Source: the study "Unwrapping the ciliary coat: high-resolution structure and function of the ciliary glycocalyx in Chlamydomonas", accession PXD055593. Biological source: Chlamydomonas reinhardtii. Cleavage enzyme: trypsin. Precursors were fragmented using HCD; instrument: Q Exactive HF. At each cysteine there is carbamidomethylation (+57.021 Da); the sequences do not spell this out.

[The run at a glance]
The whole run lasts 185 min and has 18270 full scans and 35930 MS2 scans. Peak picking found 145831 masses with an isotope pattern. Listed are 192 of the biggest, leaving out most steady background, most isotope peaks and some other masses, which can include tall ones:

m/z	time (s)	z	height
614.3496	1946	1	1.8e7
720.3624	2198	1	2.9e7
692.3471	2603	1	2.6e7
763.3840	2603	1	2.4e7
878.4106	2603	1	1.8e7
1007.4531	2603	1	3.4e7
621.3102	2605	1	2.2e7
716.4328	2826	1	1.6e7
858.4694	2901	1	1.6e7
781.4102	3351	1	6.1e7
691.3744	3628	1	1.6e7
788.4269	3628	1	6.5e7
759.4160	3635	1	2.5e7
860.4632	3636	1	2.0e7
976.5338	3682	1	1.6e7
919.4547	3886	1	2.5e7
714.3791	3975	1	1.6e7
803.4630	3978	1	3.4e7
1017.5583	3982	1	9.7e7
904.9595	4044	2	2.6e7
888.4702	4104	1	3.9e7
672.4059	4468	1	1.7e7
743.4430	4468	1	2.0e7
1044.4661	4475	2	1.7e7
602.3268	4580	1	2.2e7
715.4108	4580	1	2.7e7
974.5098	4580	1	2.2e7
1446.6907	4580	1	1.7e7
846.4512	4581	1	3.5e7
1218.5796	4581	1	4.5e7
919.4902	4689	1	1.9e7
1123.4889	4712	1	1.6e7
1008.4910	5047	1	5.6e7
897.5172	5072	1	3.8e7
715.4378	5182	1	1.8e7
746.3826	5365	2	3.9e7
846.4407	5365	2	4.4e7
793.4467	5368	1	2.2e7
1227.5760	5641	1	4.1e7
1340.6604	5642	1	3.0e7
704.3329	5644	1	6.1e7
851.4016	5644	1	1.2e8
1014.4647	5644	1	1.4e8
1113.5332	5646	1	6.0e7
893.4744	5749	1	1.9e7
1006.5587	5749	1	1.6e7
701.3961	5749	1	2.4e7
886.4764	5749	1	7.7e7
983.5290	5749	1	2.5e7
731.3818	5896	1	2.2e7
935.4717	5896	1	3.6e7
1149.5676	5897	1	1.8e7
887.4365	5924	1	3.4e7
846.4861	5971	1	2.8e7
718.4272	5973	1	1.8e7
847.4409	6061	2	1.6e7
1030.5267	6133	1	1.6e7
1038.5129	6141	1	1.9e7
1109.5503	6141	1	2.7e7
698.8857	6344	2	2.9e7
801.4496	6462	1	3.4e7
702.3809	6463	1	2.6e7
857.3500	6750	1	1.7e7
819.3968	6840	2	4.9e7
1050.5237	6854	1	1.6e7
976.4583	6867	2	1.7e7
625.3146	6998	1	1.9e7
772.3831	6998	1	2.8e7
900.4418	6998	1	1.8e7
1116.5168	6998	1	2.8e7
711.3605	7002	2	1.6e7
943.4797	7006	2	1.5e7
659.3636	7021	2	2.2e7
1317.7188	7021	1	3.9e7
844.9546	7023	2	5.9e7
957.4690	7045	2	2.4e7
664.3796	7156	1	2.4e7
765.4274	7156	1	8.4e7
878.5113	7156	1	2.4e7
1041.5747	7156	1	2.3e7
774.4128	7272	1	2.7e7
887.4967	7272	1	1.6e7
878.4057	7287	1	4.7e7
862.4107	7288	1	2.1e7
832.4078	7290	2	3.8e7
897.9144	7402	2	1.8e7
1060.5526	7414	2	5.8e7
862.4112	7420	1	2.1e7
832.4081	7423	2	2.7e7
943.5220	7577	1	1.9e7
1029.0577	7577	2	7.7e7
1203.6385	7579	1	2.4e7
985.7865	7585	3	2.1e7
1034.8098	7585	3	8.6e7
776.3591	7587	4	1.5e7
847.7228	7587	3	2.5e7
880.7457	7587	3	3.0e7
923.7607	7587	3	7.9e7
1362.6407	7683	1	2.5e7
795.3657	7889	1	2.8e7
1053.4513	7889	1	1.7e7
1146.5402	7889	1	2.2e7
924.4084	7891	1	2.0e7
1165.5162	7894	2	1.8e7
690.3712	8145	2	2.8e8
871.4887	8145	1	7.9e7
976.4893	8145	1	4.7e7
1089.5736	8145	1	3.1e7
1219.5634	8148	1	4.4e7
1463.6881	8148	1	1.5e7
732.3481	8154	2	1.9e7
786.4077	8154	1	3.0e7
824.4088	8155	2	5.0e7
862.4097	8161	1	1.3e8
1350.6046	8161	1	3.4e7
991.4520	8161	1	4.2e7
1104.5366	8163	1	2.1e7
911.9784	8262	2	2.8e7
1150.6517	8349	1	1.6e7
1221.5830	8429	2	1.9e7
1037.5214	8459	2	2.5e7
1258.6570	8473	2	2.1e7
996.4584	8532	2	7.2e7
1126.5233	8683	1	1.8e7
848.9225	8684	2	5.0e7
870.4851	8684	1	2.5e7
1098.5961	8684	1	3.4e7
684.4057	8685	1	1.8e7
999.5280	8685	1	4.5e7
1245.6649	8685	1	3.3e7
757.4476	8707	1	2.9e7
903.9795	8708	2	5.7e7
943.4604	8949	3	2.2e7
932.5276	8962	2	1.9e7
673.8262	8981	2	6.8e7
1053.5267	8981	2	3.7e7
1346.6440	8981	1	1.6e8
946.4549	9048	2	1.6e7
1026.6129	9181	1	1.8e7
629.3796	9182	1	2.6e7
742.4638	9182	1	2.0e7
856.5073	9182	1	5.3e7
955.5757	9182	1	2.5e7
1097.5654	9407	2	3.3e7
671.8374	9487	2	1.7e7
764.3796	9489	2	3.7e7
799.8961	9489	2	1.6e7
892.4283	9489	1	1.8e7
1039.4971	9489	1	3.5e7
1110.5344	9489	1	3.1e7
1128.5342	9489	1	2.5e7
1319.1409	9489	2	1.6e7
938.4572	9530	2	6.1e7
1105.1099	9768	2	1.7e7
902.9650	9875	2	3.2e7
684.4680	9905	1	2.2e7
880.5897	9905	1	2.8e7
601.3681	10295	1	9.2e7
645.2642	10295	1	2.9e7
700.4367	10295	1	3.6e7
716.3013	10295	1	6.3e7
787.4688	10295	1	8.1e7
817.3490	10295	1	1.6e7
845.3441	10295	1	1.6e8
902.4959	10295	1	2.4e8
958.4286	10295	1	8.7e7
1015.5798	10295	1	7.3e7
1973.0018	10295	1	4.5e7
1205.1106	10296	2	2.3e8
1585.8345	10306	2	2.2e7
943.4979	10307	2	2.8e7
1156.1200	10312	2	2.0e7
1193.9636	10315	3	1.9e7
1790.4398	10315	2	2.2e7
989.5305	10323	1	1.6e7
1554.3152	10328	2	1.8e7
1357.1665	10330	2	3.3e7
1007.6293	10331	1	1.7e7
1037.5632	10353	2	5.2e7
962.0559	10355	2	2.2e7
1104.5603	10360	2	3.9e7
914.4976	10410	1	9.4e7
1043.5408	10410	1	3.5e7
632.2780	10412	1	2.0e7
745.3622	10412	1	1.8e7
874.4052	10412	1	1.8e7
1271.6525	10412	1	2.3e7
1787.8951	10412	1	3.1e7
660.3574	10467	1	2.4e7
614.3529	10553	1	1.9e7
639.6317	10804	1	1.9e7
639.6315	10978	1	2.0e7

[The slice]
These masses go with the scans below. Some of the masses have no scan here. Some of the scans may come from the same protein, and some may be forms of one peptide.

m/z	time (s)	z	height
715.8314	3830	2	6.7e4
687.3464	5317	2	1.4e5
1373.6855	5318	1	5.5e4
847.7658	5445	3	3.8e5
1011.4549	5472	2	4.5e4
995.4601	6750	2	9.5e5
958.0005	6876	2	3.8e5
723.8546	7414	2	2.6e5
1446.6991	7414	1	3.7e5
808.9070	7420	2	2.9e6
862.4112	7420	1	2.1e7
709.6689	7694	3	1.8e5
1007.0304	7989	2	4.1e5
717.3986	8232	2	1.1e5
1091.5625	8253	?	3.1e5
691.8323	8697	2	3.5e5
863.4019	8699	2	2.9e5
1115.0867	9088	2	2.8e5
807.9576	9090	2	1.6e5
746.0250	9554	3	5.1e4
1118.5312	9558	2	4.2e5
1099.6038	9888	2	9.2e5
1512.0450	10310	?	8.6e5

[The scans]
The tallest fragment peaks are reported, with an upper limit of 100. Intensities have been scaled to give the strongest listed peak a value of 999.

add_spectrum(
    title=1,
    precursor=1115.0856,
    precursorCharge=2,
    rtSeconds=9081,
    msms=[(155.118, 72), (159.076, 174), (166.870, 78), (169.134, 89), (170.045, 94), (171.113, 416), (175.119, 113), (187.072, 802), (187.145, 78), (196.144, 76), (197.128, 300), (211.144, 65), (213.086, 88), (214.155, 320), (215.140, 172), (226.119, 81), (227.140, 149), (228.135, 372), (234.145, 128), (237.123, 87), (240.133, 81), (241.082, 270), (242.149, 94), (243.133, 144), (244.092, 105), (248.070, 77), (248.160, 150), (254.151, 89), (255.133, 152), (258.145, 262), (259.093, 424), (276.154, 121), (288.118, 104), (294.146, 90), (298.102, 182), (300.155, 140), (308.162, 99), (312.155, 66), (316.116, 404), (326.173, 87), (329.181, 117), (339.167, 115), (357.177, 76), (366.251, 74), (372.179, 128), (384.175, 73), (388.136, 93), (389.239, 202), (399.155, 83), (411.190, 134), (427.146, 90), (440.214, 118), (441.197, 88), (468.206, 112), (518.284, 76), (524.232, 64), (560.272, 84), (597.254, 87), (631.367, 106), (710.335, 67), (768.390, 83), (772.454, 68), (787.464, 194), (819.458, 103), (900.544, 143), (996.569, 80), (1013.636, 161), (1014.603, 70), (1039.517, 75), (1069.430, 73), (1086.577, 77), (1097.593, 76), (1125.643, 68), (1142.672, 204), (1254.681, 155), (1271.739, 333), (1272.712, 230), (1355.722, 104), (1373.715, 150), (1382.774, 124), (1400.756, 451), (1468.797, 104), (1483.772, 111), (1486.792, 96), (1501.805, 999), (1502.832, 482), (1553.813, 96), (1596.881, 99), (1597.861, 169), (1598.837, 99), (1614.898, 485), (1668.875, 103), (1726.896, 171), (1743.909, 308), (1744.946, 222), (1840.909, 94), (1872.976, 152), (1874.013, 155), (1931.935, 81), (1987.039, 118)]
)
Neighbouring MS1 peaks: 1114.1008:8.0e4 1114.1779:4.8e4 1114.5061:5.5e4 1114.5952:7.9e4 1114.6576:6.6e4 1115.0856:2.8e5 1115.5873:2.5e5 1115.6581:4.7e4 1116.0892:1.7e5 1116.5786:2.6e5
Putative peptide: GLGEEELTEEELLRLELEK [99%]
Annotated peaks: 276.154 is y2, 389.239 is y3, 518.284 is y4, 631.367 is y5, 787.464 is y6, 900.544 is y7, 1013.636 is y8, 1142.672 is y9, 1271.739 is y10, 1400.756 is y11, 1501.805 is y12, 1614.898 is y13, 1743.909 is y14, 1872.976 is y15, 1086.577 is y18++, 171.113 is b2, 228.135 is b3, 357.177 is b4, 1840.909 is b16, 258.145 is y2-H2O, 1125.643 is y9-NH3, 1254.681 is y10-NH3, 1382.774 is y11-H2O, 1483.772 is y12-H2O, 1596.881 is y13-H2O, 1597.861 is y13-NH3, 1726.896 is y14-NH3, 339.167 is b4-H2O, 468.206 is b5-H2O, 597.254 is b6-H2O, 710.335 is b7-H2O, 329.181 is a4, 159.076 is internal-GE-CO, 187.072 is internal-GE, 187.145 is internal-LT-CO, 197.128 is internal-LT-H2O, 215.140 is internal-LT, 241.082 is internal-EE-H2O, 243.133 is internal-EL, 259.093 is internal-EE, 298.102 is internal-GEE-H2O, 300.155 is internal-LGE, 316.116 is internal-GEE, 372.179 is internal-EEL, 388.136 is internal-EEE

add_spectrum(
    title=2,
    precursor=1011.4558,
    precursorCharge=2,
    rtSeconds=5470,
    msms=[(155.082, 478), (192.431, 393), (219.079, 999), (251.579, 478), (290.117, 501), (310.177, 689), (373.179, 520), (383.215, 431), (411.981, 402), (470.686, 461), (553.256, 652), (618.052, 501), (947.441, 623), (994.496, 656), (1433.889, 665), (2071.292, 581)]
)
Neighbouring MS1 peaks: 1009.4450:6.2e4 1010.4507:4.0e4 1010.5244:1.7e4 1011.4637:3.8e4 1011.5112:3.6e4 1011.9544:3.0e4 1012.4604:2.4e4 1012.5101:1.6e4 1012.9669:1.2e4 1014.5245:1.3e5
Putative peptide: AM[Oxidation]ASELNM[Oxidation]YQAQVNEYK [90%]
Annotated peaks: 310.177 is y2, 553.256 is y4, 219.079 is b2, 290.117 is b3, 155.082 is b2-CH4SO

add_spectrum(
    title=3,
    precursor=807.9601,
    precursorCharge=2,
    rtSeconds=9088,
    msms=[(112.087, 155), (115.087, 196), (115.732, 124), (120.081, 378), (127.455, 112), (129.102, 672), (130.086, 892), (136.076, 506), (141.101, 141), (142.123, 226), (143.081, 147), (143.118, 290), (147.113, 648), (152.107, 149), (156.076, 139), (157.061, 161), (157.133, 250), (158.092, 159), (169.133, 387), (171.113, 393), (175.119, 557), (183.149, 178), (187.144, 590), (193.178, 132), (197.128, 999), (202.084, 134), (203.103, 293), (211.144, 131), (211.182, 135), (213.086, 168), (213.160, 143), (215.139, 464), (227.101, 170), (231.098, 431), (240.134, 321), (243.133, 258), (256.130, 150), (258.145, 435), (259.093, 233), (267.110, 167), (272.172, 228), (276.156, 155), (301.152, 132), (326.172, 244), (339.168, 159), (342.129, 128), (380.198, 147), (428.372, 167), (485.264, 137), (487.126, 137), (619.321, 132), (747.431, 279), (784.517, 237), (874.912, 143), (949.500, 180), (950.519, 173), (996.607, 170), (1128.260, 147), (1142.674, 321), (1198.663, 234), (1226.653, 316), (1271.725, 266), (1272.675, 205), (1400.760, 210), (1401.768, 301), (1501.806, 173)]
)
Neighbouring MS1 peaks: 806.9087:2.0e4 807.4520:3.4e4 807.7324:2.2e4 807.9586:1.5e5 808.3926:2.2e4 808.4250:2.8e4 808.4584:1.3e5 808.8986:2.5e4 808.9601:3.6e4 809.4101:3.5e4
Relative to scan 1, this peptide measures about 614.25 Da lighter. The peaks in common include scan 1's y2, y9, y10, y11 and y12. Moved by the same mass: that scan's b16 to 1226.653 (b10 here).
Putative peptide: LTEEELLRLELEK [99%]
Annotated peaks: 147.113 is y1, 276.156 is y2, 1142.674 is y9, 1271.725 is y10, 1400.760 is y11, 1501.806 is y12, 215.139 is b2, 1226.653 is b10, 129.102 is y1-H2O, 130.086 is y1-NH3, 258.145 is y2-H2O, 996.607 is y8-NH3, 197.128 is b2-H2O, 326.172 is b3-H2O, 187.144 is a2, 1198.663 is a10, 112.087 is R-NH3 immonium, 1401.768 is y11 isotope

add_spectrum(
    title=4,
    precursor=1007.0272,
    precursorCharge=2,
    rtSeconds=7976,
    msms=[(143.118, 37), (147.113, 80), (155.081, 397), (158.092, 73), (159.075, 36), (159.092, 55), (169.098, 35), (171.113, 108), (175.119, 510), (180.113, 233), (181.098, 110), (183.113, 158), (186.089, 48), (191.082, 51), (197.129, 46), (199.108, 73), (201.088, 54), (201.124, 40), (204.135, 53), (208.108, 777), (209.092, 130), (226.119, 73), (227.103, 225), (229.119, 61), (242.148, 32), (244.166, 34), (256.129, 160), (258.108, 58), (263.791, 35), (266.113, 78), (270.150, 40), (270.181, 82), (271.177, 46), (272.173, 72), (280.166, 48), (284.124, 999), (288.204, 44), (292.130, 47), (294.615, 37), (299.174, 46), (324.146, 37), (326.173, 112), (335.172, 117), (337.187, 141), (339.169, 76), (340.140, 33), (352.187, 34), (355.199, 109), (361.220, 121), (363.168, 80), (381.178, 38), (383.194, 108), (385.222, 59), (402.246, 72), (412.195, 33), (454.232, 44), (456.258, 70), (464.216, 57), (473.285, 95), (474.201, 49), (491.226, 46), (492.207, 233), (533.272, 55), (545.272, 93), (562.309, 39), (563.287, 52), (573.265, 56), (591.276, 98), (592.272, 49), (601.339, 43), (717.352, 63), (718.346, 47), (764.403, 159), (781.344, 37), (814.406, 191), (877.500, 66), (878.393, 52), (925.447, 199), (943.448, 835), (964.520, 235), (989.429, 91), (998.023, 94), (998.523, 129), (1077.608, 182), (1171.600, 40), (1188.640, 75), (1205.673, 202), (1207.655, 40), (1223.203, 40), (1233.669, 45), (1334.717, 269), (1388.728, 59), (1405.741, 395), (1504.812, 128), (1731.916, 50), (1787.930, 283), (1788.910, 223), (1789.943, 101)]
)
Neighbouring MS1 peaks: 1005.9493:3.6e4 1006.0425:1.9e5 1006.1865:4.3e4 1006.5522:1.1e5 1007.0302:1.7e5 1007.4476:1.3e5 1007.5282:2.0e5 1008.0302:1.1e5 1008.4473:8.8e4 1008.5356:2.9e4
Putative peptide: QPGPEVAEQLSIYQANLR [99%]
Annotated peaks: 175.119 is y1, 288.204 is y2, 402.246 is y3, 473.285 is y4, 601.339 is y5, 764.403 is y6, 877.500 is y7, 964.520 is y8, 1077.608 is y9, 1205.673 is y10, 1334.717 is y11, 1405.741 is y12, 1504.812 is y13, 1787.930 is y16, 226.119 is b2, 158.092 is y1-NH3, 271.177 is y2-NH3, 385.222 is y3-NH3, 456.258 is y4-NH3, 1188.640 is y10-NH3, 1388.728 is y12-NH3, 208.108 is b2-H2O, 209.092 is b2-NH3, 266.113 is b3-NH3, 363.168 is b4-NH3, 491.226 is b5-H2O, 492.207 is b5-NH3, 591.276 is b6-NH3, 998.023 is precursor-H2O++, 998.523 is precursor-NH3++, 143.118 is internal-VA-CO, 155.081 is internal-PG, 171.113 is internal-VA, 183.113 is internal-LS-H2O, 186.089 is internal-AN, 199.108 is internal-PE-CO, 201.088 is internal-AE, 201.124 is internal-LS, 227.103 is internal-PE, 229.119 is internal-EV, 242.148 is internal-QL, 258.108 is internal-EQ, 284.124 is internal-GPE, 292.130 is internal-YQ, 299.174 is internal-ANL, 326.173 is internal-PEV, 381.178 is internal-PGPE, 383.194 is internal-GPEV

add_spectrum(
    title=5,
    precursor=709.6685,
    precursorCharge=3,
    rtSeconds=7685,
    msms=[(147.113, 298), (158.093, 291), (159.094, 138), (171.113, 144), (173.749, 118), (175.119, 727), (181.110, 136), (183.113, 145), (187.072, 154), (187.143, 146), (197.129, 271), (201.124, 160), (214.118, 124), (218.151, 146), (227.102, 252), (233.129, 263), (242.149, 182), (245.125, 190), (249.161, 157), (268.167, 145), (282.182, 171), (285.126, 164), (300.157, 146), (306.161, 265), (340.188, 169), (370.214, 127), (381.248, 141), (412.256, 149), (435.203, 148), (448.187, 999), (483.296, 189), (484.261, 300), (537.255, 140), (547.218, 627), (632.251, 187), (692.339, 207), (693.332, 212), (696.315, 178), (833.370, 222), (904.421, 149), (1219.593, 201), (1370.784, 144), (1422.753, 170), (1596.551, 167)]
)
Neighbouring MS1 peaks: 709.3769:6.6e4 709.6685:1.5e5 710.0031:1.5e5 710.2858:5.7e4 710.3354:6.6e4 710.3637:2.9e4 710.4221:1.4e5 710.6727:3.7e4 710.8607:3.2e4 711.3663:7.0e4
Putative peptide: KDSADDLYTLTAHFNEMR [90%]
Annotated peaks: 175.119 is y1, 306.161 is y2, 435.203 is y3, 696.315 is y5, 833.370 is y6, 904.421 is y7, 1219.593 is y10, 632.251 is b6, 158.093 is y1-NH3, 227.102 is b2-NH3

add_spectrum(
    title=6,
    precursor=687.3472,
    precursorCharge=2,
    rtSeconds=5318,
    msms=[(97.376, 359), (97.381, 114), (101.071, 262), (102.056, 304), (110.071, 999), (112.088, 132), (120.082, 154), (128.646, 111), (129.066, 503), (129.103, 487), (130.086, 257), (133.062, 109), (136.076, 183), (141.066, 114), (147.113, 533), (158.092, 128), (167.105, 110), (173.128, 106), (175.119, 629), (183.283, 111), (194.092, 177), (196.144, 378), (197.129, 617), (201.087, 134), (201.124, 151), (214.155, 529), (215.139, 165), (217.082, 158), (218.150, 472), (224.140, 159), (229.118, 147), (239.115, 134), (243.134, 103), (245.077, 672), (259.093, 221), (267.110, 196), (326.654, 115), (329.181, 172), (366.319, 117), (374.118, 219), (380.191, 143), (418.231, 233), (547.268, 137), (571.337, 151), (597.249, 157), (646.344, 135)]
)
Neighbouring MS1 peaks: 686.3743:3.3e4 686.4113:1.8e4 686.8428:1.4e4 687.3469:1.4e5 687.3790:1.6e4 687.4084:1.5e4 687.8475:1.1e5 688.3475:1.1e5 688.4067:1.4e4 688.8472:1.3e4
Putative peptide: QIDEELVEAEAK [90%]
Annotated peaks: 147.113 is y1, 218.150 is y2, 418.231 is y4, 547.268 is y5, 646.344 is y6, 129.103 is y1-H2O, 130.086 is y1-NH3, 201.124 is y2-NH3, 224.140 is b2-H2O, 597.249 is b5-H2O, 101.071 is a1, 214.155 is a2, 329.181 is a3, 374.118 is internal-DEE, 102.056 is E immonium

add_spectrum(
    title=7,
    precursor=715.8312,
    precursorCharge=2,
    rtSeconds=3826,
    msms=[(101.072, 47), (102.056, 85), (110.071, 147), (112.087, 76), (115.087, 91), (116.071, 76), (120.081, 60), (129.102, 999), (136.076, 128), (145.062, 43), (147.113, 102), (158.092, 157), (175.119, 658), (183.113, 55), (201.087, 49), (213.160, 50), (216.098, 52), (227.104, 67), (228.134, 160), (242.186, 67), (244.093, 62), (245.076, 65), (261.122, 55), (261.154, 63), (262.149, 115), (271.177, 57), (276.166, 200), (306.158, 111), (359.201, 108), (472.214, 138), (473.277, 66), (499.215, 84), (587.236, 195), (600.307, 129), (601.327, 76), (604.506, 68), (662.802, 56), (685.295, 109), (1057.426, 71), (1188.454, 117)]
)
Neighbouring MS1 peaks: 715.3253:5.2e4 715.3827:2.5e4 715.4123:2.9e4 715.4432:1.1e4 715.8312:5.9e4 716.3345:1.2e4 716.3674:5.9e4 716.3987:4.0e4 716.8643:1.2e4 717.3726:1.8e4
Putative peptide: LKMEQDSYEMR at M+1 [98%]
Annotated peaks: 175.119 is y1, 306.158 is y2, 685.295 is y5, 1057.426 is y8, 1188.454 is y9, 242.186 is b2, 158.092 is y1-NH3, 101.072 is Q immonium, 102.056 is E immonium, 112.087 is R-NH3 immonium, 136.076 is Y immonium

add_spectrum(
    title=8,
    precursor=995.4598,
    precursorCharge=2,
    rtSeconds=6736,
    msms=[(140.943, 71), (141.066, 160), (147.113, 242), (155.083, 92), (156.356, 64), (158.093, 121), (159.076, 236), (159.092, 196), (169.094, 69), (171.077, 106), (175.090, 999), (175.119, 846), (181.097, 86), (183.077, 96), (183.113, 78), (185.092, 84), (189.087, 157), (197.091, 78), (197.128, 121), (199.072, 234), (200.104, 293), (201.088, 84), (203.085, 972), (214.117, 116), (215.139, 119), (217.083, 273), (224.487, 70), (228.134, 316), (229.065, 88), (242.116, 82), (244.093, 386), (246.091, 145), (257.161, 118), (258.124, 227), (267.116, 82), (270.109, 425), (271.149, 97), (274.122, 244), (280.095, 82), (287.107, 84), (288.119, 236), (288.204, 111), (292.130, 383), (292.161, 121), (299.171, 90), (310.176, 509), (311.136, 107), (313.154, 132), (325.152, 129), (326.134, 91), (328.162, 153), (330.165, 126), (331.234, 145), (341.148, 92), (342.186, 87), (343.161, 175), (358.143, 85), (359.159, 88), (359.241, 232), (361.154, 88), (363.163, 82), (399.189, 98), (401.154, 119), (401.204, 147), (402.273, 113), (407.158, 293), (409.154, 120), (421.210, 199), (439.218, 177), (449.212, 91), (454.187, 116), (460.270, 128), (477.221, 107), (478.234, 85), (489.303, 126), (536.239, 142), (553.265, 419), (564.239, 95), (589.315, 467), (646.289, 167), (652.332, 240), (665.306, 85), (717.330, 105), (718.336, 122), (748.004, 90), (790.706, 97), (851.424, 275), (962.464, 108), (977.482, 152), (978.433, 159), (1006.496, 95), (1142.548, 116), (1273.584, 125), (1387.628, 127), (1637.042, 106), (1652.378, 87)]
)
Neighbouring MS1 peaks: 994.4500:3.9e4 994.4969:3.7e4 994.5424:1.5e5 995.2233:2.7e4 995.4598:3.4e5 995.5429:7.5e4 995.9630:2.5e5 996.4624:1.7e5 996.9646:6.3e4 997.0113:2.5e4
Putative peptide: AMASELNMYQAQVNEYK [99%]
Annotated peaks: 147.113 is y1, 310.176 is y2, 439.218 is y3, 553.265 is y4, 652.332 is y5, 851.424 is y7, 1142.548 is y9, 1273.584 is y10, 1387.628 is y11, 203.085 is b2, 274.122 is b3, 361.154 is b4, 717.330 is b7, 421.210 is y3-H2O, 536.239 is y4-NH3, 962.464 is y8-NH3, 175.090 is a2, 270.109 is internal-ASE-H2O, 288.119 is internal-ASE, 299.171 is internal-AQV, 325.152 is internal-VNE-H2O, 328.162 is internal-QAQ, 330.165 is internal-SEL, 343.161 is internal-VNE, 401.204 is internal-ASEL, 407.158 is internal-NEY, 409.154 is internal-NMY

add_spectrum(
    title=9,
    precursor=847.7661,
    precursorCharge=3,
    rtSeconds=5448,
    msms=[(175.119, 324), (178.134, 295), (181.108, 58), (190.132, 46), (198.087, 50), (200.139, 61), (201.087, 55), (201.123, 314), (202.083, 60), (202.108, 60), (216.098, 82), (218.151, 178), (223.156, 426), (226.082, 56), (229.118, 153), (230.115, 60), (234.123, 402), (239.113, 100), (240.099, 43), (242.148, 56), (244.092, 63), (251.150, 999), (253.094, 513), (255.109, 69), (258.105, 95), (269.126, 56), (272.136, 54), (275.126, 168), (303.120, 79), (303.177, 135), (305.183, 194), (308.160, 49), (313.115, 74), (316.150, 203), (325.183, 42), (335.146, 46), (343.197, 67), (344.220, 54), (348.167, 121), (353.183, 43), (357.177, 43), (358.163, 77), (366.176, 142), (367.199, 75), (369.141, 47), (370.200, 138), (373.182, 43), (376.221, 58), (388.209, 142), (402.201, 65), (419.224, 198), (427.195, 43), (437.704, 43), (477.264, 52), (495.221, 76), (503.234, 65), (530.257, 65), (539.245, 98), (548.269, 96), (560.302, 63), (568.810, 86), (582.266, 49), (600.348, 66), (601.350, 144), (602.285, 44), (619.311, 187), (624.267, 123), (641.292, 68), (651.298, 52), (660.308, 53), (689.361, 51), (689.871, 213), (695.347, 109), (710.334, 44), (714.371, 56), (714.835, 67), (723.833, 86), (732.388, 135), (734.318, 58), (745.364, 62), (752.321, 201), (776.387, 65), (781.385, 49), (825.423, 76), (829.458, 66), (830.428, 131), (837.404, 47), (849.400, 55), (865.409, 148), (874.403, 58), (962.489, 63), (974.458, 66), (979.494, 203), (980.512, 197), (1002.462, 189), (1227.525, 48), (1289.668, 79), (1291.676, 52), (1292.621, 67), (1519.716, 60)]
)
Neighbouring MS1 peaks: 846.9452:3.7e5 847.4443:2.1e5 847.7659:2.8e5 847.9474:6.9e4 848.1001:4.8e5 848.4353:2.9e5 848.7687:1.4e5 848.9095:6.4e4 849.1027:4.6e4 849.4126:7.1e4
Putative peptide: LHHDLEEQIHTNTQLLAENSAK [99%]
Annotated peaks: 218.151 is y2, 305.183 is y3, 419.224 is y4, 548.269 is y5, 619.311 is y6, 732.388 is y7, 1289.668 is y12, 251.150 is b2, 388.209 is b3, 503.234 is b4, 745.364 is b6, 373.182 is b6++, 874.403 is b7, 437.704 is b7++, 1002.462 is b8, 200.139 is y2-H2O, 201.123 is y2-NH3, 402.201 is y4-NH3, 530.257 is y5-H2O, 602.285 is y6-NH3, 714.371 is y7-H2O, 825.423 is y15-H2O++, 370.200 is b3-H2O, 223.156 is a2, 343.197 is internal-TQL, 358.163 is internal-DLE, 366.176 is internal-HDL, 495.221 is internal-HDLE

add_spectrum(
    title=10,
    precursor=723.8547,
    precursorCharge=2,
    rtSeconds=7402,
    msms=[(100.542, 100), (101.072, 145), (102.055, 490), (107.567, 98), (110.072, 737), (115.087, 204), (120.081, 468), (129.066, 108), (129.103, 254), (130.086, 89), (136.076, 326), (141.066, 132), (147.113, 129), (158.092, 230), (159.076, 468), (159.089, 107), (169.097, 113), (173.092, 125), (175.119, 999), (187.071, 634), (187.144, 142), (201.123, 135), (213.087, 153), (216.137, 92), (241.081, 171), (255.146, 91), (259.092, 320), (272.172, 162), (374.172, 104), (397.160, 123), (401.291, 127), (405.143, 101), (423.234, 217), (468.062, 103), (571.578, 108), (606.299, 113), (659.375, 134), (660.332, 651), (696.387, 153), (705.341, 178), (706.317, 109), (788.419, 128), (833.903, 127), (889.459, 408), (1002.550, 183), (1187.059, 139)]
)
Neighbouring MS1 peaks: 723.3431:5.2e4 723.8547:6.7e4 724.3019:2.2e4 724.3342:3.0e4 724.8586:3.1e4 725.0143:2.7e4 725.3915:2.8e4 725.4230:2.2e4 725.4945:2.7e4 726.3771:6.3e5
Putative peptide: GEEELTEEELLR [99%]
Annotated peaks: 175.119 is y1, 401.291 is y3, 659.375 is y5, 788.419 is y6, 889.459 is y7, 1002.550 is y8, 187.071 is b2, 158.092 is y1-NH3, 159.076 is a2, 102.055 is E immonium

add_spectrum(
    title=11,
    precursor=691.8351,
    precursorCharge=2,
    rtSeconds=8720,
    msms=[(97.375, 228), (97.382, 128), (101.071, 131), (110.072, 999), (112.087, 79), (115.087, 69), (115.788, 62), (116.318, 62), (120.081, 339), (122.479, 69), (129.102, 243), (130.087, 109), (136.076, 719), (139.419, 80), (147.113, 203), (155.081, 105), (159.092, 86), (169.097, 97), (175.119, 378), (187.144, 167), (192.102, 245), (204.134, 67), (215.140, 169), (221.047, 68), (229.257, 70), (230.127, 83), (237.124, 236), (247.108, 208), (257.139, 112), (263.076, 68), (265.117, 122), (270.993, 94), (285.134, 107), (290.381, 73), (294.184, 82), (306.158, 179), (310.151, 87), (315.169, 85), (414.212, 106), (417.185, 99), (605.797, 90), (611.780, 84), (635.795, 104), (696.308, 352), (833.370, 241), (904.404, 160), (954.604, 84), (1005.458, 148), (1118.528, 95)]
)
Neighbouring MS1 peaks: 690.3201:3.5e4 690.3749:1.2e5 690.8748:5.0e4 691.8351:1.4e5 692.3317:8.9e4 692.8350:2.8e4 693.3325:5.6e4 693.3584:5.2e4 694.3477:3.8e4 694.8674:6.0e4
Relative to scan 5, this peptide measures about 744.33 Da lighter. Shared peaks include scan 5's y1, y2, y5, y6 and y7.
Putative peptide: YTLTAHFNEMR [99%]
Annotated peaks: 175.119 is y1, 306.158 is y2, 696.308 is y5, 833.370 is y6, 417.185 is y6++, 904.404 is y7, 1005.458 is y8, 1118.528 is y9, 265.117 is b2, 247.108 is b2-H2O, 237.124 is a2, 187.144 is internal-TL-CO, 215.140 is internal-TL, 257.139 is internal-HF-CO, 285.134 is internal-HF, 310.151 is internal-TAH, 110.072 is H immonium, 112.087 is R-NH3 immonium, 120.081 is F immonium, 136.076 is Y immonium

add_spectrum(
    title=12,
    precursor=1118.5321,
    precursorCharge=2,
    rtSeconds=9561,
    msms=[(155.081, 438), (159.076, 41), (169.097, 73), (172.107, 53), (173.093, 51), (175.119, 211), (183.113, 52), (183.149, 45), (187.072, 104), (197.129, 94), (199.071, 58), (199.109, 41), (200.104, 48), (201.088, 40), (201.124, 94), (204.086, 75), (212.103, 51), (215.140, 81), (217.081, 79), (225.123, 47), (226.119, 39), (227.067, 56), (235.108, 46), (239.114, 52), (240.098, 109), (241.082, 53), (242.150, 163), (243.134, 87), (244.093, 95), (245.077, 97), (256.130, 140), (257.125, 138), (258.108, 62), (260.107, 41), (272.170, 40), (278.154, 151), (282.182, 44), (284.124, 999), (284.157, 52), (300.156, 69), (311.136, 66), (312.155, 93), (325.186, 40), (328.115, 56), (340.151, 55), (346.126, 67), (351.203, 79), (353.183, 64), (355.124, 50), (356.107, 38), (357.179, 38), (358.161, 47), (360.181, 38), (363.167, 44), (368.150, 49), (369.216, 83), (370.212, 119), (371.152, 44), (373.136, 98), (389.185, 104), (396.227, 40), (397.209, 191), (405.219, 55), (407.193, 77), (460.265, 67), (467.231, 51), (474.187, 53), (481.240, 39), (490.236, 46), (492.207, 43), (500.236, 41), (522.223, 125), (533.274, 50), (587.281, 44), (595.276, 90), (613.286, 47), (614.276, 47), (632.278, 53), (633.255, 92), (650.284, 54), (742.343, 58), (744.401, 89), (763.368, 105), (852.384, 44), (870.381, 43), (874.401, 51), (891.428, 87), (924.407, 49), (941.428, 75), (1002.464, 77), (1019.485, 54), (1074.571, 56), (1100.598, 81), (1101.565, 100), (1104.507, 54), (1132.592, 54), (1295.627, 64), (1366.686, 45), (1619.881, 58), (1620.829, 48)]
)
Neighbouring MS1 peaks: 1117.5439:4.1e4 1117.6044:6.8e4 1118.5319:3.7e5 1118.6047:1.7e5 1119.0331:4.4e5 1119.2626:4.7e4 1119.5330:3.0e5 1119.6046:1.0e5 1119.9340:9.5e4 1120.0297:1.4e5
Putative peptide: PGELSEEQAYIQQLQDEMK [99%]
Annotated peaks: 278.154 is y2, 407.193 is y3, 522.223 is y4, 650.284 is y5, 763.368 is y6, 891.428 is y7, 1019.485 is y8, 1295.627 is y10, 1366.686 is y11, 155.081 is b2, 284.124 is b3, 397.209 is b4, 613.286 is b6, 870.381 is b8, 941.428 is b9, 389.185 is y3-H2O, 632.278 is y5-H2O, 633.255 is y5-NH3, 874.401 is y7-NH3, 1002.464 is y8-NH3, 595.276 is b6-H2O, 852.384 is b8-H2O, 924.407 is b9-NH3, 256.130 is a3, 369.216 is a4, 300.156 is internal-GEL, 328.115 is internal-SEE-H2O, 346.126 is internal-SEE, 355.124 is internal-QDE-H2O, 357.179 is internal-LQD, 363.167 is internal-QAY, 370.212 is internal-IQQ, 373.136 is internal-QDE, 474.187 is internal-SEEQ, 492.207 is internal-EQAY, 533.274 is internal-YIQQ

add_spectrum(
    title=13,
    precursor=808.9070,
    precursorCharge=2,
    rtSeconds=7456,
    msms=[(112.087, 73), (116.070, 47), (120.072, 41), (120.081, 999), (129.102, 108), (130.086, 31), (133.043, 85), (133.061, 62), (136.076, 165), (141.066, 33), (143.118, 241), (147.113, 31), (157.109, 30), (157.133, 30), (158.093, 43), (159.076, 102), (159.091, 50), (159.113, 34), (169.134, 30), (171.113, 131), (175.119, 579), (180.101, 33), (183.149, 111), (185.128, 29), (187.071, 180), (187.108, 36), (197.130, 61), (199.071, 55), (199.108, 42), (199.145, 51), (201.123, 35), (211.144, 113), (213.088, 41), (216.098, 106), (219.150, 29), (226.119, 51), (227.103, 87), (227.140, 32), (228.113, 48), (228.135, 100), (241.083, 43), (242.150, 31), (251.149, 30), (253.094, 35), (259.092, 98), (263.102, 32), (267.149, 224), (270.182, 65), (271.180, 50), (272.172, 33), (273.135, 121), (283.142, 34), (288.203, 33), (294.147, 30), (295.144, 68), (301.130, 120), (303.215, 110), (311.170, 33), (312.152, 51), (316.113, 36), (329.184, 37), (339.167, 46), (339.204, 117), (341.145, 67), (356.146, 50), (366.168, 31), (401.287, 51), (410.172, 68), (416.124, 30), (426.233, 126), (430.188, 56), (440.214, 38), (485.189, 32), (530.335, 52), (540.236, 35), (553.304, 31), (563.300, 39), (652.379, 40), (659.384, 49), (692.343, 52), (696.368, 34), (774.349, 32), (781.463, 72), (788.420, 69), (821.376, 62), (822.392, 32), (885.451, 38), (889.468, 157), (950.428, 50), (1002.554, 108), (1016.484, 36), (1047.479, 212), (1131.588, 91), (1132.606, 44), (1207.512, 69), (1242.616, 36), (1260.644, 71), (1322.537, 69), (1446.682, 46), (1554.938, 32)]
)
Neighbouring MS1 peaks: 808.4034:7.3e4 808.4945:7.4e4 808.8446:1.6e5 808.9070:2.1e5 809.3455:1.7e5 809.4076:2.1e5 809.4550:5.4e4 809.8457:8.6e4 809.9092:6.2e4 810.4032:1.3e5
Against scan 10, this peptide measures about 170.10 Da heavier. The peaks in common include scan 10's y1, y3, y5, y6, y7 and y8.
Putative peptide: GLGEEELTEEELLR [99%]
Annotated peaks: 175.119 is y1, 288.203 is y2, 401.287 is y3, 530.335 is y4, 659.384 is y5, 788.420 is y6, 889.468 is y7, 1002.554 is y8, 1131.588 is y9, 1260.644 is y10, 1446.682 is y12, 171.113 is b2, 228.135 is b3, 157.109 is y1-H2O, 158.093 is y1-NH3, 271.180 is y2-NH3, 1242.616 is y10-H2O, 339.167 is b4-H2O, 143.118 is a2, 316.113 is internal-GEE, 112.087 is R-NH3 immonium

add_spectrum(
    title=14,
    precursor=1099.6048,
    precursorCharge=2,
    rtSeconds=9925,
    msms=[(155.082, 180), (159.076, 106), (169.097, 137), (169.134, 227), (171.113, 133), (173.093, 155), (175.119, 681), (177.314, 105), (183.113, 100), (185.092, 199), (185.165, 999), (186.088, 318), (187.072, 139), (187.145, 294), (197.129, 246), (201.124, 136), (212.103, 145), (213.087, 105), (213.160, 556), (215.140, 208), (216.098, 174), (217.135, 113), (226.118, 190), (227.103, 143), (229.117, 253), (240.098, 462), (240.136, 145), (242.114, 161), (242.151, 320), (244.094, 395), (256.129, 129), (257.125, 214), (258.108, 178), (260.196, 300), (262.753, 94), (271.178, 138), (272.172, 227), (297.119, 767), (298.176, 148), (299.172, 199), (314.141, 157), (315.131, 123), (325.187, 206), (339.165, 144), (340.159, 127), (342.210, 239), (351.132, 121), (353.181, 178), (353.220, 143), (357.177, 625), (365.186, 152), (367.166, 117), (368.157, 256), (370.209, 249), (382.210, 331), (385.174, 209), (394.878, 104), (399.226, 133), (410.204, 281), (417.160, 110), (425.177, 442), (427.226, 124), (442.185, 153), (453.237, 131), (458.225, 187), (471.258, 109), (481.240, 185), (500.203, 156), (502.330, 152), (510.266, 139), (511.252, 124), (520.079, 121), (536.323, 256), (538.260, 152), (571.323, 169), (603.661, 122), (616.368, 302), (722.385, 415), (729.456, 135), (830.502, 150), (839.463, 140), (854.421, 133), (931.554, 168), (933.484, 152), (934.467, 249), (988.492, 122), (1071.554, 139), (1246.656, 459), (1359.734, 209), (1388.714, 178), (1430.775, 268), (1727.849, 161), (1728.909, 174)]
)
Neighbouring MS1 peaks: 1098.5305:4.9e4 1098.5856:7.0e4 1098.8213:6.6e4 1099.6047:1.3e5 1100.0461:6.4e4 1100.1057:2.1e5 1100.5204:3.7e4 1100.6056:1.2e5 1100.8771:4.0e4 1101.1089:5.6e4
Putative peptide: LVEQGAGLAIGEETTLNELLK [99%]
Annotated peaks: 260.196 is y2, 502.330 is y4, 616.368 is y5, 729.456 is y6, 830.502 is y7, 931.554 is y8, 1246.656 is y11, 1359.734 is y12, 1430.775 is y13, 1728.909 is y17, 213.160 is b2, 839.463 is b9, 453.237 is b4-NH3, 185.165 is a2, 186.088 is internal-GAG, 242.151 is internal-AGL, 257.125 is internal-QGA, 297.119 is internal-EQG-H2O, 299.172 is internal-GAGL, 315.131 is internal-EQG, 339.165 is internal-VEQ-H2O, 357.177 is internal-VEQ, 417.160 is internal-GEET, 458.225 is internal-TLNE

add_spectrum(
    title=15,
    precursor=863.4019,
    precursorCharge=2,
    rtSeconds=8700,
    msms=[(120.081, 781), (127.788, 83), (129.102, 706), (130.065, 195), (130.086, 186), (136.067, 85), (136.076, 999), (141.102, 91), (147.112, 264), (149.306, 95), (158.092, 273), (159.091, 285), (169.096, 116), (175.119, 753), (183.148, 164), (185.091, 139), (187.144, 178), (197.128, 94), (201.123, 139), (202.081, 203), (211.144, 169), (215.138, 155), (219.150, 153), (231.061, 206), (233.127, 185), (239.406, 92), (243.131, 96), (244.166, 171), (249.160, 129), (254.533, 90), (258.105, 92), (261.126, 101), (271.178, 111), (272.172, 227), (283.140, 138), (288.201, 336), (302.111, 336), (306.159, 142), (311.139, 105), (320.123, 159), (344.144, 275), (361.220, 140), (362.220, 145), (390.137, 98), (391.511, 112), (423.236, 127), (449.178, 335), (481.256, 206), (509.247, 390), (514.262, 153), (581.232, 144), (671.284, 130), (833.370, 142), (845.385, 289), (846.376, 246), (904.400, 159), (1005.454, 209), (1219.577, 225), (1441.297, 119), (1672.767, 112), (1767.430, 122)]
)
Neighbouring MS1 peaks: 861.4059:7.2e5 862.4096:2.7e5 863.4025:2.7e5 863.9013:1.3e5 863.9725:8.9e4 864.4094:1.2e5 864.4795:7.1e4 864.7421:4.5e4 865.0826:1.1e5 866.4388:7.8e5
Compared with scan 11, this peptide measures about 343.13 Da heavier. Recurring here: scan 11's y1, y2, y6, y7 and y8.
Putative peptide: DDLYTLTAHFNEMR [99%]
Annotated peaks: 175.119 is y1, 306.159 is y2, 833.370 is y6, 904.400 is y7, 1005.454 is y8, 1219.577 is y10, 231.061 is b2, 344.144 is b3, 158.092 is y1-NH3, 423.236 is internal-LTAH, 120.081 is F immonium, 136.076 is Y immonium

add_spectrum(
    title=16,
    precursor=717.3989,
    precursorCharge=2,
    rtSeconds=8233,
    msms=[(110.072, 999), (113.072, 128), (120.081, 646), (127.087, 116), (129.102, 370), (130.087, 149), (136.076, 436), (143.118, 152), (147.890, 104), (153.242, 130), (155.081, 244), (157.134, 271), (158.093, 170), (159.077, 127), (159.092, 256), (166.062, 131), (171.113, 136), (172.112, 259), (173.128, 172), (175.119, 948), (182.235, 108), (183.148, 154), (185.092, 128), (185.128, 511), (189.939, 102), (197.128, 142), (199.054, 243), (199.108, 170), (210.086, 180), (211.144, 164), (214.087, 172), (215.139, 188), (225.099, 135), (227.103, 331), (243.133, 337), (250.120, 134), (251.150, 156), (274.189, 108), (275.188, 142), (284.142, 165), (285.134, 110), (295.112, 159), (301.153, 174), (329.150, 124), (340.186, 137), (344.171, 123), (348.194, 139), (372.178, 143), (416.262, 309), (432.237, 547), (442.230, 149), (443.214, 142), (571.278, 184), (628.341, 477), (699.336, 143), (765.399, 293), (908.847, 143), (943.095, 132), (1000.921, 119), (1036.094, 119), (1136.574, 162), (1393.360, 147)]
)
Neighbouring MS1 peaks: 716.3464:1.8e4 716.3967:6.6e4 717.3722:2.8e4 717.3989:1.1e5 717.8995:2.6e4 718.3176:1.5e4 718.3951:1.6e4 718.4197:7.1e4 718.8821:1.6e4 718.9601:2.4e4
Putative peptide: IALEEIHPDQLR [99%]
Annotated peaks: 175.119 is y1, 416.262 is y3, 628.341 is y5, 765.399 is y6, 1136.574 is y9, 185.128 is b2, 158.093 is y1-NH3, 157.134 is a2, 372.178 is internal-LEE, 443.214 is internal-ALEE, 110.072 is H immonium

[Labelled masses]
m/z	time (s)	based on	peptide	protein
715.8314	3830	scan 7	LKMEQDSYEMR at M+1	Uncharacterized protein (A8IPZ5)
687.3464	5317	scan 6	QIDEELVEAEAK	Uncharacterized protein (A8IPZ5)
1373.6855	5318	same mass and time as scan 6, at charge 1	QIDEELVEAEAK	Uncharacterized protein (A8IPZ5)
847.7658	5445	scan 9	LHHDLEEQIHTNTQLLAENSAK	Cilia- and flagella-associated protein 58 central coiled coil domain-containing protein (A8HUA7)
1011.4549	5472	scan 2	AM[Oxidation]ASELNM[Oxidation]YQAQVNEYK	Cilia- and flagella-associated protein 58 central coiled coil domain-containing protein (A8HUA7)
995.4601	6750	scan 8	AMASELNMYQAQVNEYK	Cilia- and flagella-associated protein 58 central coiled coil domain-containing protein (A8HUA7)
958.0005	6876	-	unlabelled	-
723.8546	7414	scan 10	GEEELTEEELLR	Uncharacterized protein (A8IPZ5)
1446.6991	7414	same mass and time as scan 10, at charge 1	GEEELTEEELLR	Uncharacterized protein (A8IPZ5)
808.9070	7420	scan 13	GLGEEELTEEELLR	Uncharacterized protein (A8IPZ5)
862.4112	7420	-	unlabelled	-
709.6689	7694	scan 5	KDSADDLYTLTAHFNEMR	Uncharacterized protein (A8IPZ5)
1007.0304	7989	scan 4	QPGPEVAEQLSIYQANLR	Cilia- and flagella-associated protein 58 central coiled coil domain-containing protein (A8HUA7)
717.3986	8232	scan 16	IALEEIHPDQLR	Uncharacterized protein (A8IPZ5)
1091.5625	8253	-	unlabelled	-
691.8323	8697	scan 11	YTLTAHFNEMR	Uncharacterized protein (A8IPZ5)
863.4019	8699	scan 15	DDLYTLTAHFNEMR	Uncharacterized protein (A8IPZ5)
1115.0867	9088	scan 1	GLGEEELTEEELLRLELEK	Uncharacterized protein (A8IPZ5)
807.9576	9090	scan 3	LTEEELLRLELEK	Uncharacterized protein (A8IPZ5)
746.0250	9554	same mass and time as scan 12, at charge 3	PGELSEEQAYIQQLQDEMK	Uncharacterized protein (A8IPZ5)
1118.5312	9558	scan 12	PGELSEEQAYIQQLQDEMK	Uncharacterized protein (A8IPZ5)
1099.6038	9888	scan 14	LVEQGAGLAIGEETTLNELLK	Cilia- and flagella-associated protein 58 central coiled coil domain-containing protein (A8HUA7)
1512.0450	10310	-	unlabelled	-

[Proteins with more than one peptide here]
- Scans 1, 3, 5, 6, 7, 10, 11, 12, 13, 15 and 16: 11 peptides of Uncharacterized protein (CHLRE_17g703850v5, A8IPZ5). These scans cover residues 76-94, 168-198, 228-245, 315-325 and 456-467 of its 749 residues.
- Scans 2, 4, 8, 9 and 14: 4 peptides of Cilia- and flagella-associated protein 58 central coiled coil domain-containing protein (CHLRE_13g584400v5, A8HUA7). These scans cover residues 136-156, 287-308, 771-788 and 796-812 of its 868 residues.